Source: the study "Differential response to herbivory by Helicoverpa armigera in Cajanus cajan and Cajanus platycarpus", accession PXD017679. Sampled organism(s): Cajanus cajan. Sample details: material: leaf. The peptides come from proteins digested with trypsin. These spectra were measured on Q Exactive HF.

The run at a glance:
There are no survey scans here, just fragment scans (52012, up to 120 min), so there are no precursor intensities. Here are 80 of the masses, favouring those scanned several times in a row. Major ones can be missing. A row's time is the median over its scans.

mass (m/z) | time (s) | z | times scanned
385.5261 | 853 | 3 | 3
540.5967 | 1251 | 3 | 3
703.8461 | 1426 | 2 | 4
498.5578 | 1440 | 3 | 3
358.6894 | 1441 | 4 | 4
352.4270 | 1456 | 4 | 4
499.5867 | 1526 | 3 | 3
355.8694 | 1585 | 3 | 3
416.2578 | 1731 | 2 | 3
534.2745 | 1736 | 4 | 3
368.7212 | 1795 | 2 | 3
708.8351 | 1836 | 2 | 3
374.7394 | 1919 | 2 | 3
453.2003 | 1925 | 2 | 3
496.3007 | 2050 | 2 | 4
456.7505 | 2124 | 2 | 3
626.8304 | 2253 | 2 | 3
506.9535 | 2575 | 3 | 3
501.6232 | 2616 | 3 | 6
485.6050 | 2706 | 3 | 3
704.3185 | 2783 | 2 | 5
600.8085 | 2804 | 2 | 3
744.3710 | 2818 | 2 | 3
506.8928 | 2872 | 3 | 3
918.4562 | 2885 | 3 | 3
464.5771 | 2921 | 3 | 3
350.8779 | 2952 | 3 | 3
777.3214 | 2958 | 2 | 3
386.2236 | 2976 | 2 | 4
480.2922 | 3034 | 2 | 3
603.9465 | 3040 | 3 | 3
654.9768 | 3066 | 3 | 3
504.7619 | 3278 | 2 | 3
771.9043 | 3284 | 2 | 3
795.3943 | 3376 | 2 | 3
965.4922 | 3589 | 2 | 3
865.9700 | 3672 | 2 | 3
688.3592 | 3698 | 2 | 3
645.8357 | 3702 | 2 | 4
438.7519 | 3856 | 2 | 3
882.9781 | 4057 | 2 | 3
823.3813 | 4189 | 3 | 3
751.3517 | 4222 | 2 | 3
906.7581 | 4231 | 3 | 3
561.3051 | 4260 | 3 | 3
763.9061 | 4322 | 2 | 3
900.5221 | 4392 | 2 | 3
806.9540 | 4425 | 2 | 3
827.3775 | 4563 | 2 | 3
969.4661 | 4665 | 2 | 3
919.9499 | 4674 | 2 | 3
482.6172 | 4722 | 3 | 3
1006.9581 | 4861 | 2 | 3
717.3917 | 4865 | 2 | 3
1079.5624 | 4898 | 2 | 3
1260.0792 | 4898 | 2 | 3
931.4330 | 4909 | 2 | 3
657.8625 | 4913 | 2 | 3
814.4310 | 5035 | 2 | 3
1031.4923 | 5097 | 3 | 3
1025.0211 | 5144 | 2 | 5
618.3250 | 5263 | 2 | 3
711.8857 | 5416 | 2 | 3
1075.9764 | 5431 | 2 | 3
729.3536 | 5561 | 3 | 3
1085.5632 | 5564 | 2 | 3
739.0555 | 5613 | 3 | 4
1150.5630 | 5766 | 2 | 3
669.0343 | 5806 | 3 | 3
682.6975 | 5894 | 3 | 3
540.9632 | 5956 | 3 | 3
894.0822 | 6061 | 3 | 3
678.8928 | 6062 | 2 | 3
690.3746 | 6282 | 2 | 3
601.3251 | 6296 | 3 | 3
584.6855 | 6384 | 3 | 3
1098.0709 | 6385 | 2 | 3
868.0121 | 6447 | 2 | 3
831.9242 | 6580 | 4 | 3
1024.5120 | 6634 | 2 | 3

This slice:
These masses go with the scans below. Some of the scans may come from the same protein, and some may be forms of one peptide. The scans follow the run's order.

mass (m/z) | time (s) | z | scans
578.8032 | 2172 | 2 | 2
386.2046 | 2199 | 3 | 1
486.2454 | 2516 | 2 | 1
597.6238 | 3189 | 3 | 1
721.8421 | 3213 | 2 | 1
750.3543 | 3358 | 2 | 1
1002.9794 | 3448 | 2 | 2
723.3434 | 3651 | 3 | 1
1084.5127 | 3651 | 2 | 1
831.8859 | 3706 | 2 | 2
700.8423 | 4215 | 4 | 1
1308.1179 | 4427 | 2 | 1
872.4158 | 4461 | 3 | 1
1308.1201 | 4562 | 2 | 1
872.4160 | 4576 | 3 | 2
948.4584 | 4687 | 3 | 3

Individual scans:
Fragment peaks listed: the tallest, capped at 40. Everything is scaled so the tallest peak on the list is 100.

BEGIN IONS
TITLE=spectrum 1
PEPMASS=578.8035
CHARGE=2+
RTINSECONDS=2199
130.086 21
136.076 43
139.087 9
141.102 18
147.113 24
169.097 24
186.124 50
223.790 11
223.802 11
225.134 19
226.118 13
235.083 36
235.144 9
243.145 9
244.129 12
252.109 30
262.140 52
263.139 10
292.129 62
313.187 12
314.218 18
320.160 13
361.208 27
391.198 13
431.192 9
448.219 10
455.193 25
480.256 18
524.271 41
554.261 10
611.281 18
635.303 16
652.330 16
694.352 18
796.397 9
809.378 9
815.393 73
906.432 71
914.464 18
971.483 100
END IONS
Top hit: GKGVYQYVDK (prob. 99%)
From: Photosystem II 10 kDa polypeptide, chloroplastic (KK1_014449, A0A151SW65)
Labelled peaks:
- 130.086: y(1)-NH3
- 136.076: Y immonium
- 147.113: y(1)
- 169.097: b(2)-NH3
- 186.124: b(2)
- 225.134: b(3)-H2O
- 226.118: b(3)-NH3
- 235.144: internal VY-CO
- 243.145: b(3)
- 244.129: y(2)-H2O
- 262.140: y(2)
- 263.139: internal VY
- 292.129: internal YQ
- 320.160: internal GVY
- 361.208: y(3)
- 391.198: internal VYQ
- 448.219: internal GVYQ
- 455.193: internal YQY
- 524.271: y(4)
- 554.261: internal VYQY
- 635.303: y(5)-NH3
- 652.330: y(5)
- 796.397: b(7)
- 815.393: y(6)
- 914.464: y(7)
- 971.483: y(8)

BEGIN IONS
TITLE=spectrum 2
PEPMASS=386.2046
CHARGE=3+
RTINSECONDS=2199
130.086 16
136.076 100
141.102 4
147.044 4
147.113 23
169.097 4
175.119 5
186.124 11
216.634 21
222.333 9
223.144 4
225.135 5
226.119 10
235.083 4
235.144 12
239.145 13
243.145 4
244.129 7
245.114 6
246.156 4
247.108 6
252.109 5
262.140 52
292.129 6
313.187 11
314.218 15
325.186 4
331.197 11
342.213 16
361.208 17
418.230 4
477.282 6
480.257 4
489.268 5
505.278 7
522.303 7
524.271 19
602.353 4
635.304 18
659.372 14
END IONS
The same neutral mass as scan 1, in a different charge state and at about the same time. Recurring here: scan 1's b(2), b(3), y(1), y(2), y(3) and y(4).
Top hit: GKGVYQYVDK (prob. 99%)
From: Photosystem II 10 kDa polypeptide, chloroplastic (KK1_014449, A0A151SW65)
Labelled peaks:
- 130.086: y(1)-NH3
- 136.076: Y immonium
- 147.113: y(1)
- 169.097: b(2)-NH3
- 186.124: b(2)
- 225.135: b(3)-H2O
- 226.119: b(3)-NH3
- 243.145: b(3)
- 244.129: y(2)-H2O
- 245.114: y(2)-NH3
- 262.140: y(2)
- 292.129: internal YQ
- 314.218: a(4)
- 325.186: b(4)-NH3
- 342.213: b(4)
- 361.208: y(3)
- 477.282: a(5)
- 505.278: b(5)
- 524.271: y(4)
- 635.304: y(5)-NH3

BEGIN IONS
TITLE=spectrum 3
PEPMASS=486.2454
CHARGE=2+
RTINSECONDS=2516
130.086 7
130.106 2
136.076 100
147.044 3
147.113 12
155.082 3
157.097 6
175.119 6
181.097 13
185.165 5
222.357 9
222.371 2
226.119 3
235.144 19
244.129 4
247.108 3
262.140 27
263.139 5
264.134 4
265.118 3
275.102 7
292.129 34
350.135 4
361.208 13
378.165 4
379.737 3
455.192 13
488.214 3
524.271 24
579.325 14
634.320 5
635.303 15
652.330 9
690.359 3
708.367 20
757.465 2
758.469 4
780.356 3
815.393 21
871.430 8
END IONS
Compared with scan 2, this peptide measures about 185.12 Da lighter. Shared peaks include scan 2's y(1), y(2), y(3) and y(4). Moved by the same mass: scan 2's b(4) to 157.097 (b(2) here).
Top hit: GVYQYVDK (prob. 99%)
From: Photosystem II 10 kDa polypeptide, chloroplastic (KK1_014449, A0A151SW65)
Labelled peaks:
- 130.086: y(1)-NH3
- 136.076: Y immonium
- 147.113: y(1)
- 157.097: b(2)
- 235.144: internal VY-CO
- 244.129: y(2)-H2O
- 262.140: y(2)
- 263.139: internal VY
- 264.134: internal YQ-CO
- 292.129: internal YQ
- 361.208: y(3)
- 378.165: internal YVD
- 455.192: internal YQY
- 524.271: y(4)
- 634.320: y(5)-H2O
- 635.303: y(5)-NH3
- 652.330: y(5)
- 815.393: y(6)

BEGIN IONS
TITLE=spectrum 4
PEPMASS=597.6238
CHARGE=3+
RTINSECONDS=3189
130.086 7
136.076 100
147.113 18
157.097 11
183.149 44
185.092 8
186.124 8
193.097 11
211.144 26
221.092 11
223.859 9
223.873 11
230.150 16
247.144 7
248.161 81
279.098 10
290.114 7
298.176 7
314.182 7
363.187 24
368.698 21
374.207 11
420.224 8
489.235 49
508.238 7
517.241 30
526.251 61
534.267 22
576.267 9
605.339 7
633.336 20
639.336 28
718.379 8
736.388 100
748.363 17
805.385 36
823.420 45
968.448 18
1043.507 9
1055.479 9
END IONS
Top hit: KYGANVDGYSPIYDTK (prob. 99%)
From: Photosystem II 10 kDa polypeptide, chloroplastic (KK1_014449, A0A151SW65)
Labelled peaks:
- 130.086: y(1)-NH3
- 136.076: Y immonium
- 147.113: y(1)
- 157.097: internal SP-CO
- 183.149: internal PI-CO
- 185.092: internal SP
- 193.097: internal YG-CO
- 211.144: internal PI
- 221.092: internal YG
- 230.150: y(2)-H2O
- 248.161: y(2)
- 279.098: internal YD
- 298.176: internal SPI
- 363.187: y(3)
- 368.698: y(6)++
- 374.207: internal PIY
- 420.224: b(4)
- 489.235: internal PIYD
- 508.238: y(4)-H2O
- 517.241: b(5)-NH3
- 526.251: y(4)
- 534.267: b(5)
- 605.339: a(6)
- 633.336: b(6)
- 639.336: y(5)
- 718.379: y(6)-H2O
- 736.388: y(6)
- 748.363: b(7)
- 805.385: b(8)
- 823.420: y(7)
- 968.448: b(9)
- 1043.507: y(9)
- 1055.479: b(10)

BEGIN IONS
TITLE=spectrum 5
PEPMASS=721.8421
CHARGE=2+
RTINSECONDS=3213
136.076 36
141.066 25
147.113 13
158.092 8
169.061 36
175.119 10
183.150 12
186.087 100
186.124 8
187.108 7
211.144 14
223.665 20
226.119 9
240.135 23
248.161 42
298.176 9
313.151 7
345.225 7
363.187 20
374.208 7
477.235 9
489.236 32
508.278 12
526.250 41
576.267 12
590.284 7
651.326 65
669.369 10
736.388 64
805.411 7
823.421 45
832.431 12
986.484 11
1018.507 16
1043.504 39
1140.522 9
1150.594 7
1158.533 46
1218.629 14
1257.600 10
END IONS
Relative to scan 4, the neutral mass is about 348.18 Da lighter. Shared peaks include scan 4's y(1), y(2), y(3), y(4), y(6), y(7) and y(9). Moved by the same mass: scan 4's b(5) to 186.087 (b(2) here).
Top hit: ANVDGYSPIYDTK (prob. 99%)
From: Photosystem II 10 kDa polypeptide, chloroplastic (KK1_014449, A0A151SW65)
Labelled peaks:
- 136.076: Y immonium
- 147.113: y(1)
- 158.092: a(2)
- 169.061: b(2)-NH3
- 183.150: internal PI-CO
- 186.087: b(2)
- 211.144: internal PI
- 248.161: y(2)
- 298.176: internal SPI
- 363.187: y(3)
- 374.208: internal PIY
- 489.236: internal PIYD
- 526.250: y(4)
- 590.284: internal PIYDT
- 736.388: y(6)
- 805.411: y(7)-H2O
- 823.421: y(7)
- 986.484: y(8)
- 1043.504: y(9)
- 1140.522: y(10)-H2O
- 1158.533: y(10)
- 1257.600: y(11)

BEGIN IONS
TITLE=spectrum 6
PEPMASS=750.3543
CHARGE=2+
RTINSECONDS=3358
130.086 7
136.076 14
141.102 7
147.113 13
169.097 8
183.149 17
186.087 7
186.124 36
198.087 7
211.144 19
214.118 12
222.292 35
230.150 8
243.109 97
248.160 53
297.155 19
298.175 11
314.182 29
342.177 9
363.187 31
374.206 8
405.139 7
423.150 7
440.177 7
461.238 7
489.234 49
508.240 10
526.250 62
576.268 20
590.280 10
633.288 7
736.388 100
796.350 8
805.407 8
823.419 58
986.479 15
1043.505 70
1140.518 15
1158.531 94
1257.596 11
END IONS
Relative to scan 5, the neutral mass is about 57.02 Da heavier. Recurring here: that scan's y(3), y(4), y(6), y(7), y(8), y(9), y(10) and y(11). Shifted by that mass: that scan's b(2) to 243.109 (b(3) here).
Top hit: GANVDGYSPIYDTK (prob. 99%)
From: Photosystem II 10 kDa polypeptide, chloroplastic (KK1_014449, A0A151SW65)
Labelled peaks:
- 130.086: y(1)-NH3
- 136.076: Y immonium
- 147.113: y(1)
- 183.149: internal PI-CO
- 186.087: internal AN
- 186.124: internal NV-CO
- 211.144: internal PI
- 214.118: internal NV
- 230.150: y(2)-H2O
- 243.109: b(3)
- 248.160: y(2)
- 298.175: internal SPI
- 314.182: a(4)
- 342.177: b(4)
- 363.187: y(3)
- 374.206: internal PIY
- 423.150: internal DGYS
- 440.177: b(5)-NH3
- 461.238: internal YSPI
- 489.234: internal PIYD
- 508.240: y(4)-H2O
- 526.250: y(4)
- 590.280: internal PIYDT
- 736.388: y(6)
- 805.407: y(7)-H2O
- 823.419: y(7)
- 986.479: y(8)
- 1043.505: y(9)
- 1140.518: y(10)-H2O
- 1158.531: y(10)
- 1257.596: y(11)

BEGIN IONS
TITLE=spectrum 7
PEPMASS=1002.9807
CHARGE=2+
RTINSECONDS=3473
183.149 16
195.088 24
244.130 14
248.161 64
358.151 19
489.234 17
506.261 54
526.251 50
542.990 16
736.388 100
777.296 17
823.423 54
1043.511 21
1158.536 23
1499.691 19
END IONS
Relative to scan 4, this peptide measures about 214.10 Da heavier. The peaks in common include scan 4's y(2), y(4), y(6), y(7) and y(9).
Top hit: VDKYGANVDGYSPIYDTK (prob. 90%)
From: Photosystem II 10 kDa polypeptide, chloroplastic (KK1_014449, A0A151SW65)
Labelled peaks:
- 244.130: internal DK
- 248.161: y(2)
- 489.234: b(4)-NH3
- 506.261: b(4)
- 526.251: y(4)
- 736.388: y(6)
- 823.423: y(7)
- 1043.511: y(9)
- 1158.536: y(10)
- 1499.691: y(14)

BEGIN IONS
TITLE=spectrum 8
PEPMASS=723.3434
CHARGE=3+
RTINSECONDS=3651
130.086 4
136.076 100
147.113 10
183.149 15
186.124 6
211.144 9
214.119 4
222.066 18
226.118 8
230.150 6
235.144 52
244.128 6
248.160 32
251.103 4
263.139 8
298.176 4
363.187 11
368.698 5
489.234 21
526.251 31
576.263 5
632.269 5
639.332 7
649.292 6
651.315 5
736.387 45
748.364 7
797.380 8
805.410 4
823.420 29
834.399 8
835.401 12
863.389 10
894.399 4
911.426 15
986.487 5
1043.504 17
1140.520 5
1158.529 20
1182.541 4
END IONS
Against scan 7, this peptide measures about 163.06 Da heavier. The peaks in common include scan 7's y(2), y(4), y(6), y(7), y(9) and y(10).
Top hit: YVDKYGANVDGYSPIYDTK (prob. 99%)
From: Photosystem II 10 kDa polypeptide, chloroplastic (KK1_014449, A0A151SW65)
Labelled peaks:
- 130.086: y(1)-NH3
- 136.076: Y immonium
- 147.113: y(1)
- 183.149: internal PI-CO
- 186.124: internal NV-CO
- 211.144: internal PI
- 214.119: internal NV
- 230.150: y(2)-H2O
- 235.144: a(2)
- 244.128: internal DK
- 248.160: y(2)
- 251.103: internal YS
- 263.139: b(2)
- 298.176: internal SPI
- 363.187: y(3)
- 368.698: y(6)++
- 489.234: b(4)-NH3
- 526.251: y(4)
- 639.332: y(5)
- 651.315: b(5)-H2O
- 736.387: y(6)
- 797.380: b(7)
- 805.410: y(7)-H2O
- 823.420: y(7)
- 894.399: b(8)-NH3
- 911.426: b(8)
- 986.487: y(8)
- 1043.504: y(9)
- 1140.520: y(10)-H2O
- 1158.529: y(10)
- 1182.541: b(11)

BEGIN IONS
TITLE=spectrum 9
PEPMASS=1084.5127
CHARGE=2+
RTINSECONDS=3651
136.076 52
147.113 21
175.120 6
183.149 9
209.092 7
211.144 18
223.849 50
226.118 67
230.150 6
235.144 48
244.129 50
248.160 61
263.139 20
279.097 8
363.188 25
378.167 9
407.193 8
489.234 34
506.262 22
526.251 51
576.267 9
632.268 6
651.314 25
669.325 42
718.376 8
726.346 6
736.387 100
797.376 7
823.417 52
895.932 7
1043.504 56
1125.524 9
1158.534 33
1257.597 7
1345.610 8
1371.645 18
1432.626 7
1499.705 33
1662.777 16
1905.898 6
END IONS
Same neutral mass as scan 8, at another charge and at about the same time. The peaks in common include that scan's y(1), y(2), y(3), y(4), y(6), y(7), y(9) and y(10).
Top hit: YVDKYGANVDGYSPIYDTK (prob. 99%)
From: Photosystem II 10 kDa polypeptide, chloroplastic (KK1_014449, A0A151SW65)
Labelled peaks:
- 136.076: Y immonium
- 147.113: y(1)
- 183.149: internal PI-CO
- 211.144: internal PI
- 230.150: y(2)-H2O
- 235.144: a(2)
- 244.129: internal DK
- 248.160: y(2)
- 263.139: b(2)
- 279.097: internal YD
- 363.188: y(3)
- 378.167: b(3)
- 407.193: internal DKY
- 489.234: b(4)-NH3
- 506.262: b(4)
- 526.251: y(4)
- 651.314: b(5)-H2O
- 669.325: b(5)
- 718.376: y(6)-H2O
- 726.346: b(6)
- 736.387: y(6)
- 797.376: b(7)
- 823.417: y(7)
- 895.932: y(16)++
- 1043.504: y(9)
- 1125.524: b(10)
- 1158.534: y(10)
- 1257.597: y(11)
- 1345.610: b(12)
- 1371.645: y(12)
- 1432.626: b(13)
- 1499.705: y(14)
- 1662.777: y(15)
- 1905.898: y(17)

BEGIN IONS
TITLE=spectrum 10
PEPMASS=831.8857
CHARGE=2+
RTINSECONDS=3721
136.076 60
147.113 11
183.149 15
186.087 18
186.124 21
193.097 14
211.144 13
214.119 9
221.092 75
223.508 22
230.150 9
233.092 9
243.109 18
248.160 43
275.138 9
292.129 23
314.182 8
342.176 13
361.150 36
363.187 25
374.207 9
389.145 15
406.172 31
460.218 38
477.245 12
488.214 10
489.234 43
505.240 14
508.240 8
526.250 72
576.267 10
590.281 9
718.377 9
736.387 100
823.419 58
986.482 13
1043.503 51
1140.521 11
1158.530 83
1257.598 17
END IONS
Relative to scan 4, the neutral mass is about 128.09 Da lighter. Shared peaks include that scan's y(1), y(2), y(3), y(4), y(6), y(7) and y(9). Moved by the same mass: scan 4's b(4) to 292.129 (b(3) here), b(5) to 406.172 (b(4) here), b(6) to 505.240 (b(5) here).
Top hit: YGANVDGYSPIYDTK (prob. 99%)
From: Photosystem II 10 kDa polypeptide, chloroplastic (KK1_014449, A0A151SW65)
Labelled peaks:
- 136.076: Y immonium
- 147.113: y(1)
- 183.149: internal PI-CO
- 186.087: internal AN
- 186.124: internal NV-CO
- 193.097: a(2)
- 211.144: internal PI
- 214.119: internal NV
- 221.092: b(2)
- 230.150: y(2)-H2O
- 243.109: internal GAN
- 248.160: y(2)
- 292.129: b(3)
- 342.176: internal GANV
- 363.187: y(3)
- 374.207: internal PIY
- 389.145: b(4)-NH3
- 406.172: b(4)
- 477.245: a(5)
- 488.214: b(5)-NH3
- 489.234: internal PIYD
- 505.240: b(5)
- 508.240: y(4)-H2O
- 526.250: y(4)
- 590.281: internal PIYDT
- 718.377: y(6)-H2O
- 736.387: y(6)
- 823.419: y(7)
- 986.482: y(8)
- 1043.503: y(9)
- 1140.521: y(10)-H2O
- 1158.530: y(10)
- 1257.598: y(11)

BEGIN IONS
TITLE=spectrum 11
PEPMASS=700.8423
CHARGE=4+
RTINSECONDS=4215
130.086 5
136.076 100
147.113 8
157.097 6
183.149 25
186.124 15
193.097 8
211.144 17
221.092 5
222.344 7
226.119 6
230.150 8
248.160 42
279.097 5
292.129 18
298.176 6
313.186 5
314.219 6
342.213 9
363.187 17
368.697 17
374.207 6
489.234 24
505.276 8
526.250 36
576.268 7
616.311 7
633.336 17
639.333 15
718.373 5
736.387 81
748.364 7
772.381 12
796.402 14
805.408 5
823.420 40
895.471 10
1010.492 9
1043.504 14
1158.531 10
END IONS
Against scan 9, the neutral mass is about 632.33 Da heavier. Shared peaks include scan 9's y(1), y(2), y(3), y(4), y(6), y(7), y(9) and y(10). Moved by the same mass: that scan's b(2) to 895.471 (b(8) here), b(3) to 1010.492 (b(9) here).
Top hit: GKGVYQYVDKYGANVDGYSPIYDTK (prob. 99%)
From: Photosystem II 10 kDa polypeptide, chloroplastic (KK1_014449, A0A151SW65)
Labelled peaks:
- 130.086: y(1)-NH3
- 136.076: Y immonium
- 147.113: y(1)
- 157.097: internal GV
- 183.149: internal PI-CO
- 186.124: b(2)
- 193.097: internal YG-CO
- 211.144: internal PI
- 221.092: internal YG
- 226.119: b(3)-NH3
- 230.150: y(2)-H2O
- 248.160: y(2)
- 279.097: internal YD
- 292.129: internal YQ
- 298.176: internal SPI
- 314.219: a(4)
- 342.213: b(4)
- 363.187: y(3)
- 368.697: y(6)++
- 374.207: internal PIY
- 489.234: internal PIYD
- 505.276: b(5)
- 526.250: y(4)
- 616.311: b(6)-NH3
- 633.336: b(6)
- 639.333: y(5)
- 718.373: y(6)-H2O
- 736.387: y(6)
- 772.381: b(14)++
- 796.402: b(7)
- 805.408: y(7)-H2O
- 823.420: y(7)
- 895.471: b(8)
- 1010.492: b(9)
- 1043.504: y(9)
- 1158.531: y(10)

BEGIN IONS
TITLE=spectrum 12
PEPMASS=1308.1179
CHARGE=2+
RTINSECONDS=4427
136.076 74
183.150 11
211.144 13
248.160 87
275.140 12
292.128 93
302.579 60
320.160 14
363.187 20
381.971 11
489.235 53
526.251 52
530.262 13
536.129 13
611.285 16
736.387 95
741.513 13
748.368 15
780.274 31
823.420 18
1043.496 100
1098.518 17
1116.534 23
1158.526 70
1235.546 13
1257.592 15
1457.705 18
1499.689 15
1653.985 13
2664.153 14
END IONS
Relative to scan 11, this peptide measures about 185.12 Da lighter. The peaks in common include scan 11's y(2), y(3), y(4), y(6), y(7), y(9) and y(10). Shifted by that mass: that scan's b(5) to 320.160 (b(3) here), b(7) to 611.285 (b(5) here).
Top hit: GVYQYVDKYGANVDGYSPIYDTK (prob. 99%)
From: Photosystem II 10 kDa polypeptide, chloroplastic (KK1_014449, A0A151SW65)
Labelled peaks:
- 136.076: Y immonium
- 183.150: internal PI-CO
- 211.144: internal PI
- 248.160: y(2)
- 292.128: internal YQ
- 320.160: b(3)
- 363.187: y(3)
- 489.235: internal PIYD
- 526.251: y(4)
- 611.285: b(5)
- 736.387: y(6)
- 823.420: y(7)
- 1043.496: y(9)
- 1098.518: b(9)-H2O
- 1116.534: b(9)
- 1158.526: y(10)
- 1257.592: y(11)
- 1457.705: b(13)
- 1499.689: y(14)

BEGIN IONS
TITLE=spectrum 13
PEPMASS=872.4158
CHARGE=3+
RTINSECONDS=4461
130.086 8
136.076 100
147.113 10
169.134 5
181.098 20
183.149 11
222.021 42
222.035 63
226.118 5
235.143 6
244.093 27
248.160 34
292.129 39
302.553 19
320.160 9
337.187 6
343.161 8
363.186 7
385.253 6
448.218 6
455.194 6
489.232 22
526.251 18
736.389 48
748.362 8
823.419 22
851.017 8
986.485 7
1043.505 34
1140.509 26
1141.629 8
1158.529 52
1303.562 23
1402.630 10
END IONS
The same neutral mass as scan 12, at another charge. Shared peaks include scan 12's b(3), y(2), y(3), y(4), y(6), y(7), y(9) and y(10).
Top hit: GVYQYVDKYGANVDGYSPIYDTK (prob. 99%)
From: Photosystem II 10 kDa polypeptide, chloroplastic (KK1_014449, A0A151SW65)
Labelled peaks:
- 130.086: y(1)-NH3
- 136.076: Y immonium
- 147.113: y(1)
- 248.160: y(2)
- 292.129: internal YQ
- 320.160: b(3)
- 363.186: y(3)
- 448.218: b(4)
- 455.194: internal YQY
- 489.232: internal PIYD
- 526.251: y(4)
- 736.389: y(6)
- 823.419: y(7)
- 986.485: y(8)
- 1043.505: y(9)
- 1140.509: y(10)-H2O
- 1158.529: y(10)

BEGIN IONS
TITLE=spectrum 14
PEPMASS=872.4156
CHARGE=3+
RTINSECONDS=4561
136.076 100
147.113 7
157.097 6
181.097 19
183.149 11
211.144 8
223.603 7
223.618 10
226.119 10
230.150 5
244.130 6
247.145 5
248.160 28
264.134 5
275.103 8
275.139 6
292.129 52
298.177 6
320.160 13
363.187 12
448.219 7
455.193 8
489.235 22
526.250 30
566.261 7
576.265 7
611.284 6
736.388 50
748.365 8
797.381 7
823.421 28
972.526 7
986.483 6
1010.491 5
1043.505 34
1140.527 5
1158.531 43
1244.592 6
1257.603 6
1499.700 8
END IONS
The same precursor as scan 13, but 2 min later. Recurring here: that scan's y(2), y(3), y(4), y(6), y(7), y(8), y(9) and y(10).
Top hit: GVYQYVDKYGANVDGYSPIYDTK (prob. 99%)
From: Photosystem II 10 kDa polypeptide, chloroplastic (KK1_014449, A0A151SW65)
Labelled peaks:
- 136.076: Y immonium
- 147.113: y(1)
- 157.097: b(2)
- 183.149: internal PI-CO
- 211.144: internal PI
- 230.150: y(2)-H2O
- 244.130: internal DK
- 248.160: y(2)
- 264.134: internal YQ-CO
- 292.129: internal YQ
- 298.177: internal SPI
- 320.160: b(3)
- 363.187: y(3)
- 448.219: b(4)
- 455.193: internal YQY
- 489.235: internal PIYD
- 526.250: y(4)
- 611.284: b(5)
- 736.388: y(6)
- 823.421: y(7)
- 986.483: y(8)
- 1043.505: y(9)
- 1140.527: y(10)-H2O
- 1158.531: y(10)
- 1244.592: b(11)
- 1257.603: y(11)
- 1499.700: y(14)

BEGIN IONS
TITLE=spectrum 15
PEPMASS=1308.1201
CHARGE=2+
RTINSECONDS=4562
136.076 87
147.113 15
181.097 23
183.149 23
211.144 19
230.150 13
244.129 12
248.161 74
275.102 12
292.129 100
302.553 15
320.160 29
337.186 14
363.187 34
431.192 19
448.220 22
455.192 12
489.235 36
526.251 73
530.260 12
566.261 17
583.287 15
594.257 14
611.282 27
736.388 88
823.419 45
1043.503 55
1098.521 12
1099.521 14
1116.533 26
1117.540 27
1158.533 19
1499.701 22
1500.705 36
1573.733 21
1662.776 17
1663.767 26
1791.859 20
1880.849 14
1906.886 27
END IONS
Same neutral mass as scan 13, in a different charge state, but 2 min later. Shared peaks include that scan's y(1), y(2), y(3), y(4), y(6), y(7), y(9) and y(10).
Top hit: GVYQYVDKYGANVDGYSPIYDTK (prob. 99%)
From: Photosystem II 10 kDa polypeptide, chloroplastic (KK1_014449, A0A151SW65)
Labelled peaks:
- 136.076: Y immonium
- 147.113: y(1)
- 183.149: internal PI-CO
- 211.144: internal PI
- 230.150: y(2)-H2O
- 244.129: internal DK
- 248.161: y(2)
- 292.129: internal YQ
- 320.160: b(3)
- 363.187: y(3)
- 431.192: b(4)-NH3
- 448.220: b(4)
- 455.192: internal YQY
- 489.235: internal PIYD
- 526.251: y(4)
- 583.287: a(5)
- 594.257: b(5)-NH3
- 611.282: b(5)
- 736.388: y(6)
- 823.419: y(7)
- 1043.503: y(9)
- 1098.521: b(9)-H2O
- 1099.521: b(9)-H2O 13C
- 1116.533: b(9)
- 1117.540: b(9) 13C
- 1158.533: y(10)
- 1499.701: y(14)
- 1500.705: y(14) 13C
- 1662.776: y(15)
- 1663.767: y(15) 13C

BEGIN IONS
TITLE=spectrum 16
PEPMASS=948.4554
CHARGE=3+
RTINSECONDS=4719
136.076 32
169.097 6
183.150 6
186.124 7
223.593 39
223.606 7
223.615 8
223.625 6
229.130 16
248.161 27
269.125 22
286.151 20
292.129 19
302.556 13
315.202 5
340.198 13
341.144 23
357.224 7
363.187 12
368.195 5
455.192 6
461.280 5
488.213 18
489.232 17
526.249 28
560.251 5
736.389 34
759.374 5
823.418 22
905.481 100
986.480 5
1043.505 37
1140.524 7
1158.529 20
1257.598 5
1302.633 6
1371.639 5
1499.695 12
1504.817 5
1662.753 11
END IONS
Against scan 11, the neutral mass is about 43.00 Da heavier. The peaks in common include that scan's y(2), y(3), y(4), y(6), y(7), y(9) and y(10). Shifted by that mass: that scan's b(2) to 229.130.
Top hit: GK[Carbamyl]GVYQYVDKYGANVDGYSPIYDTK (prob. 90%)
From: Photosystem II 10 kDa polypeptide, chloroplastic (KK1_014449, A0A151SW65)
Labelled peaks:
- 136.076: Y immonium
- 229.130: b(2)
- 248.161: y(2)
- 269.125: b(3)-NH3
- 286.151: b(3)
- 292.129: internal YQ
- 363.187: y(3)
- 368.195: b(4)-NH3
- 455.192: internal YQY
- 489.232: internal PIYD
- 526.249: y(4)
- 736.389: y(6)
- 823.418: y(7)
- 986.480: y(8)
- 1043.505: y(9)
- 1140.524: y(10)-H2O
- 1158.529: y(10)
- 1257.598: y(11)
- 1371.639: y(12)
- 1499.695: y(14)
- 1662.753: y(15)

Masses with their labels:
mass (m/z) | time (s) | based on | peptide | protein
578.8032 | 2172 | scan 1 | GKGVYQYVDK | Photosystem II 10 kDa polypeptide, chloroplastic (A0A151SW65)
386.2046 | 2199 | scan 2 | GKGVYQYVDK | Photosystem II 10 kDa polypeptide, chloroplastic (A0A151SW65)
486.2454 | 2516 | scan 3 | GVYQYVDK | Photosystem II 10 kDa polypeptide, chloroplastic (A0A151SW65)
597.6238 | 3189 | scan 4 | KYGANVDGYSPIYDTK | Photosystem II 10 kDa polypeptide, chloroplastic (A0A151SW65)
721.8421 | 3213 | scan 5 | ANVDGYSPIYDTK | Photosystem II 10 kDa polypeptide, chloroplastic (A0A151SW65)
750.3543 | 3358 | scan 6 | GANVDGYSPIYDTK | Photosystem II 10 kDa polypeptide, chloroplastic (A0A151SW65)
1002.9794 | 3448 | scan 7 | VDKYGANVDGYSPIYDTK | Photosystem II 10 kDa polypeptide, chloroplastic (A0A151SW65)
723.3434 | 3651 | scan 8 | YVDKYGANVDGYSPIYDTK | Photosystem II 10 kDa polypeptide, chloroplastic (A0A151SW65)
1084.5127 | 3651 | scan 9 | YVDKYGANVDGYSPIYDTK | Photosystem II 10 kDa polypeptide, chloroplastic (A0A151SW65)
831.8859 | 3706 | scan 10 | YGANVDGYSPIYDTK | Photosystem II 10 kDa polypeptide, chloroplastic (A0A151SW65)
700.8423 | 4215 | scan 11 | GKGVYQYVDKYGANVDGYSPIYDTK | Photosystem II 10 kDa polypeptide, chloroplastic (A0A151SW65)
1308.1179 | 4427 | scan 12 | GVYQYVDKYGANVDGYSPIYDTK | Photosystem II 10 kDa polypeptide, chloroplastic (A0A151SW65)
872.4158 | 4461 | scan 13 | GVYQYVDKYGANVDGYSPIYDTK | Photosystem II 10 kDa polypeptide, chloroplastic (A0A151SW65)
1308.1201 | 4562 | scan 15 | GVYQYVDKYGANVDGYSPIYDTK | Photosystem II 10 kDa polypeptide, chloroplastic (A0A151SW65)
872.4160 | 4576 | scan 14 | GVYQYVDKYGANVDGYSPIYDTK | Photosystem II 10 kDa polypeptide, chloroplastic (A0A151SW65)
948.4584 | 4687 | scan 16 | GK[Carbamyl]GVYQYVDKYGANVDGYSPIYDTK | Photosystem II 10 kDa polypeptide, chloroplastic (A0A151SW65)

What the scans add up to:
- Scans 1, 2, 3, 4, 5, 6, 7, 8, 9, 10, 11, 12, 13, 14, 15 and 16: 10 peptides of Photosystem II 10 kDa polypeptide, chloroplastic (KK1_014449, A0A151SW65). These scans cover residues 73-97 of its 139 residues.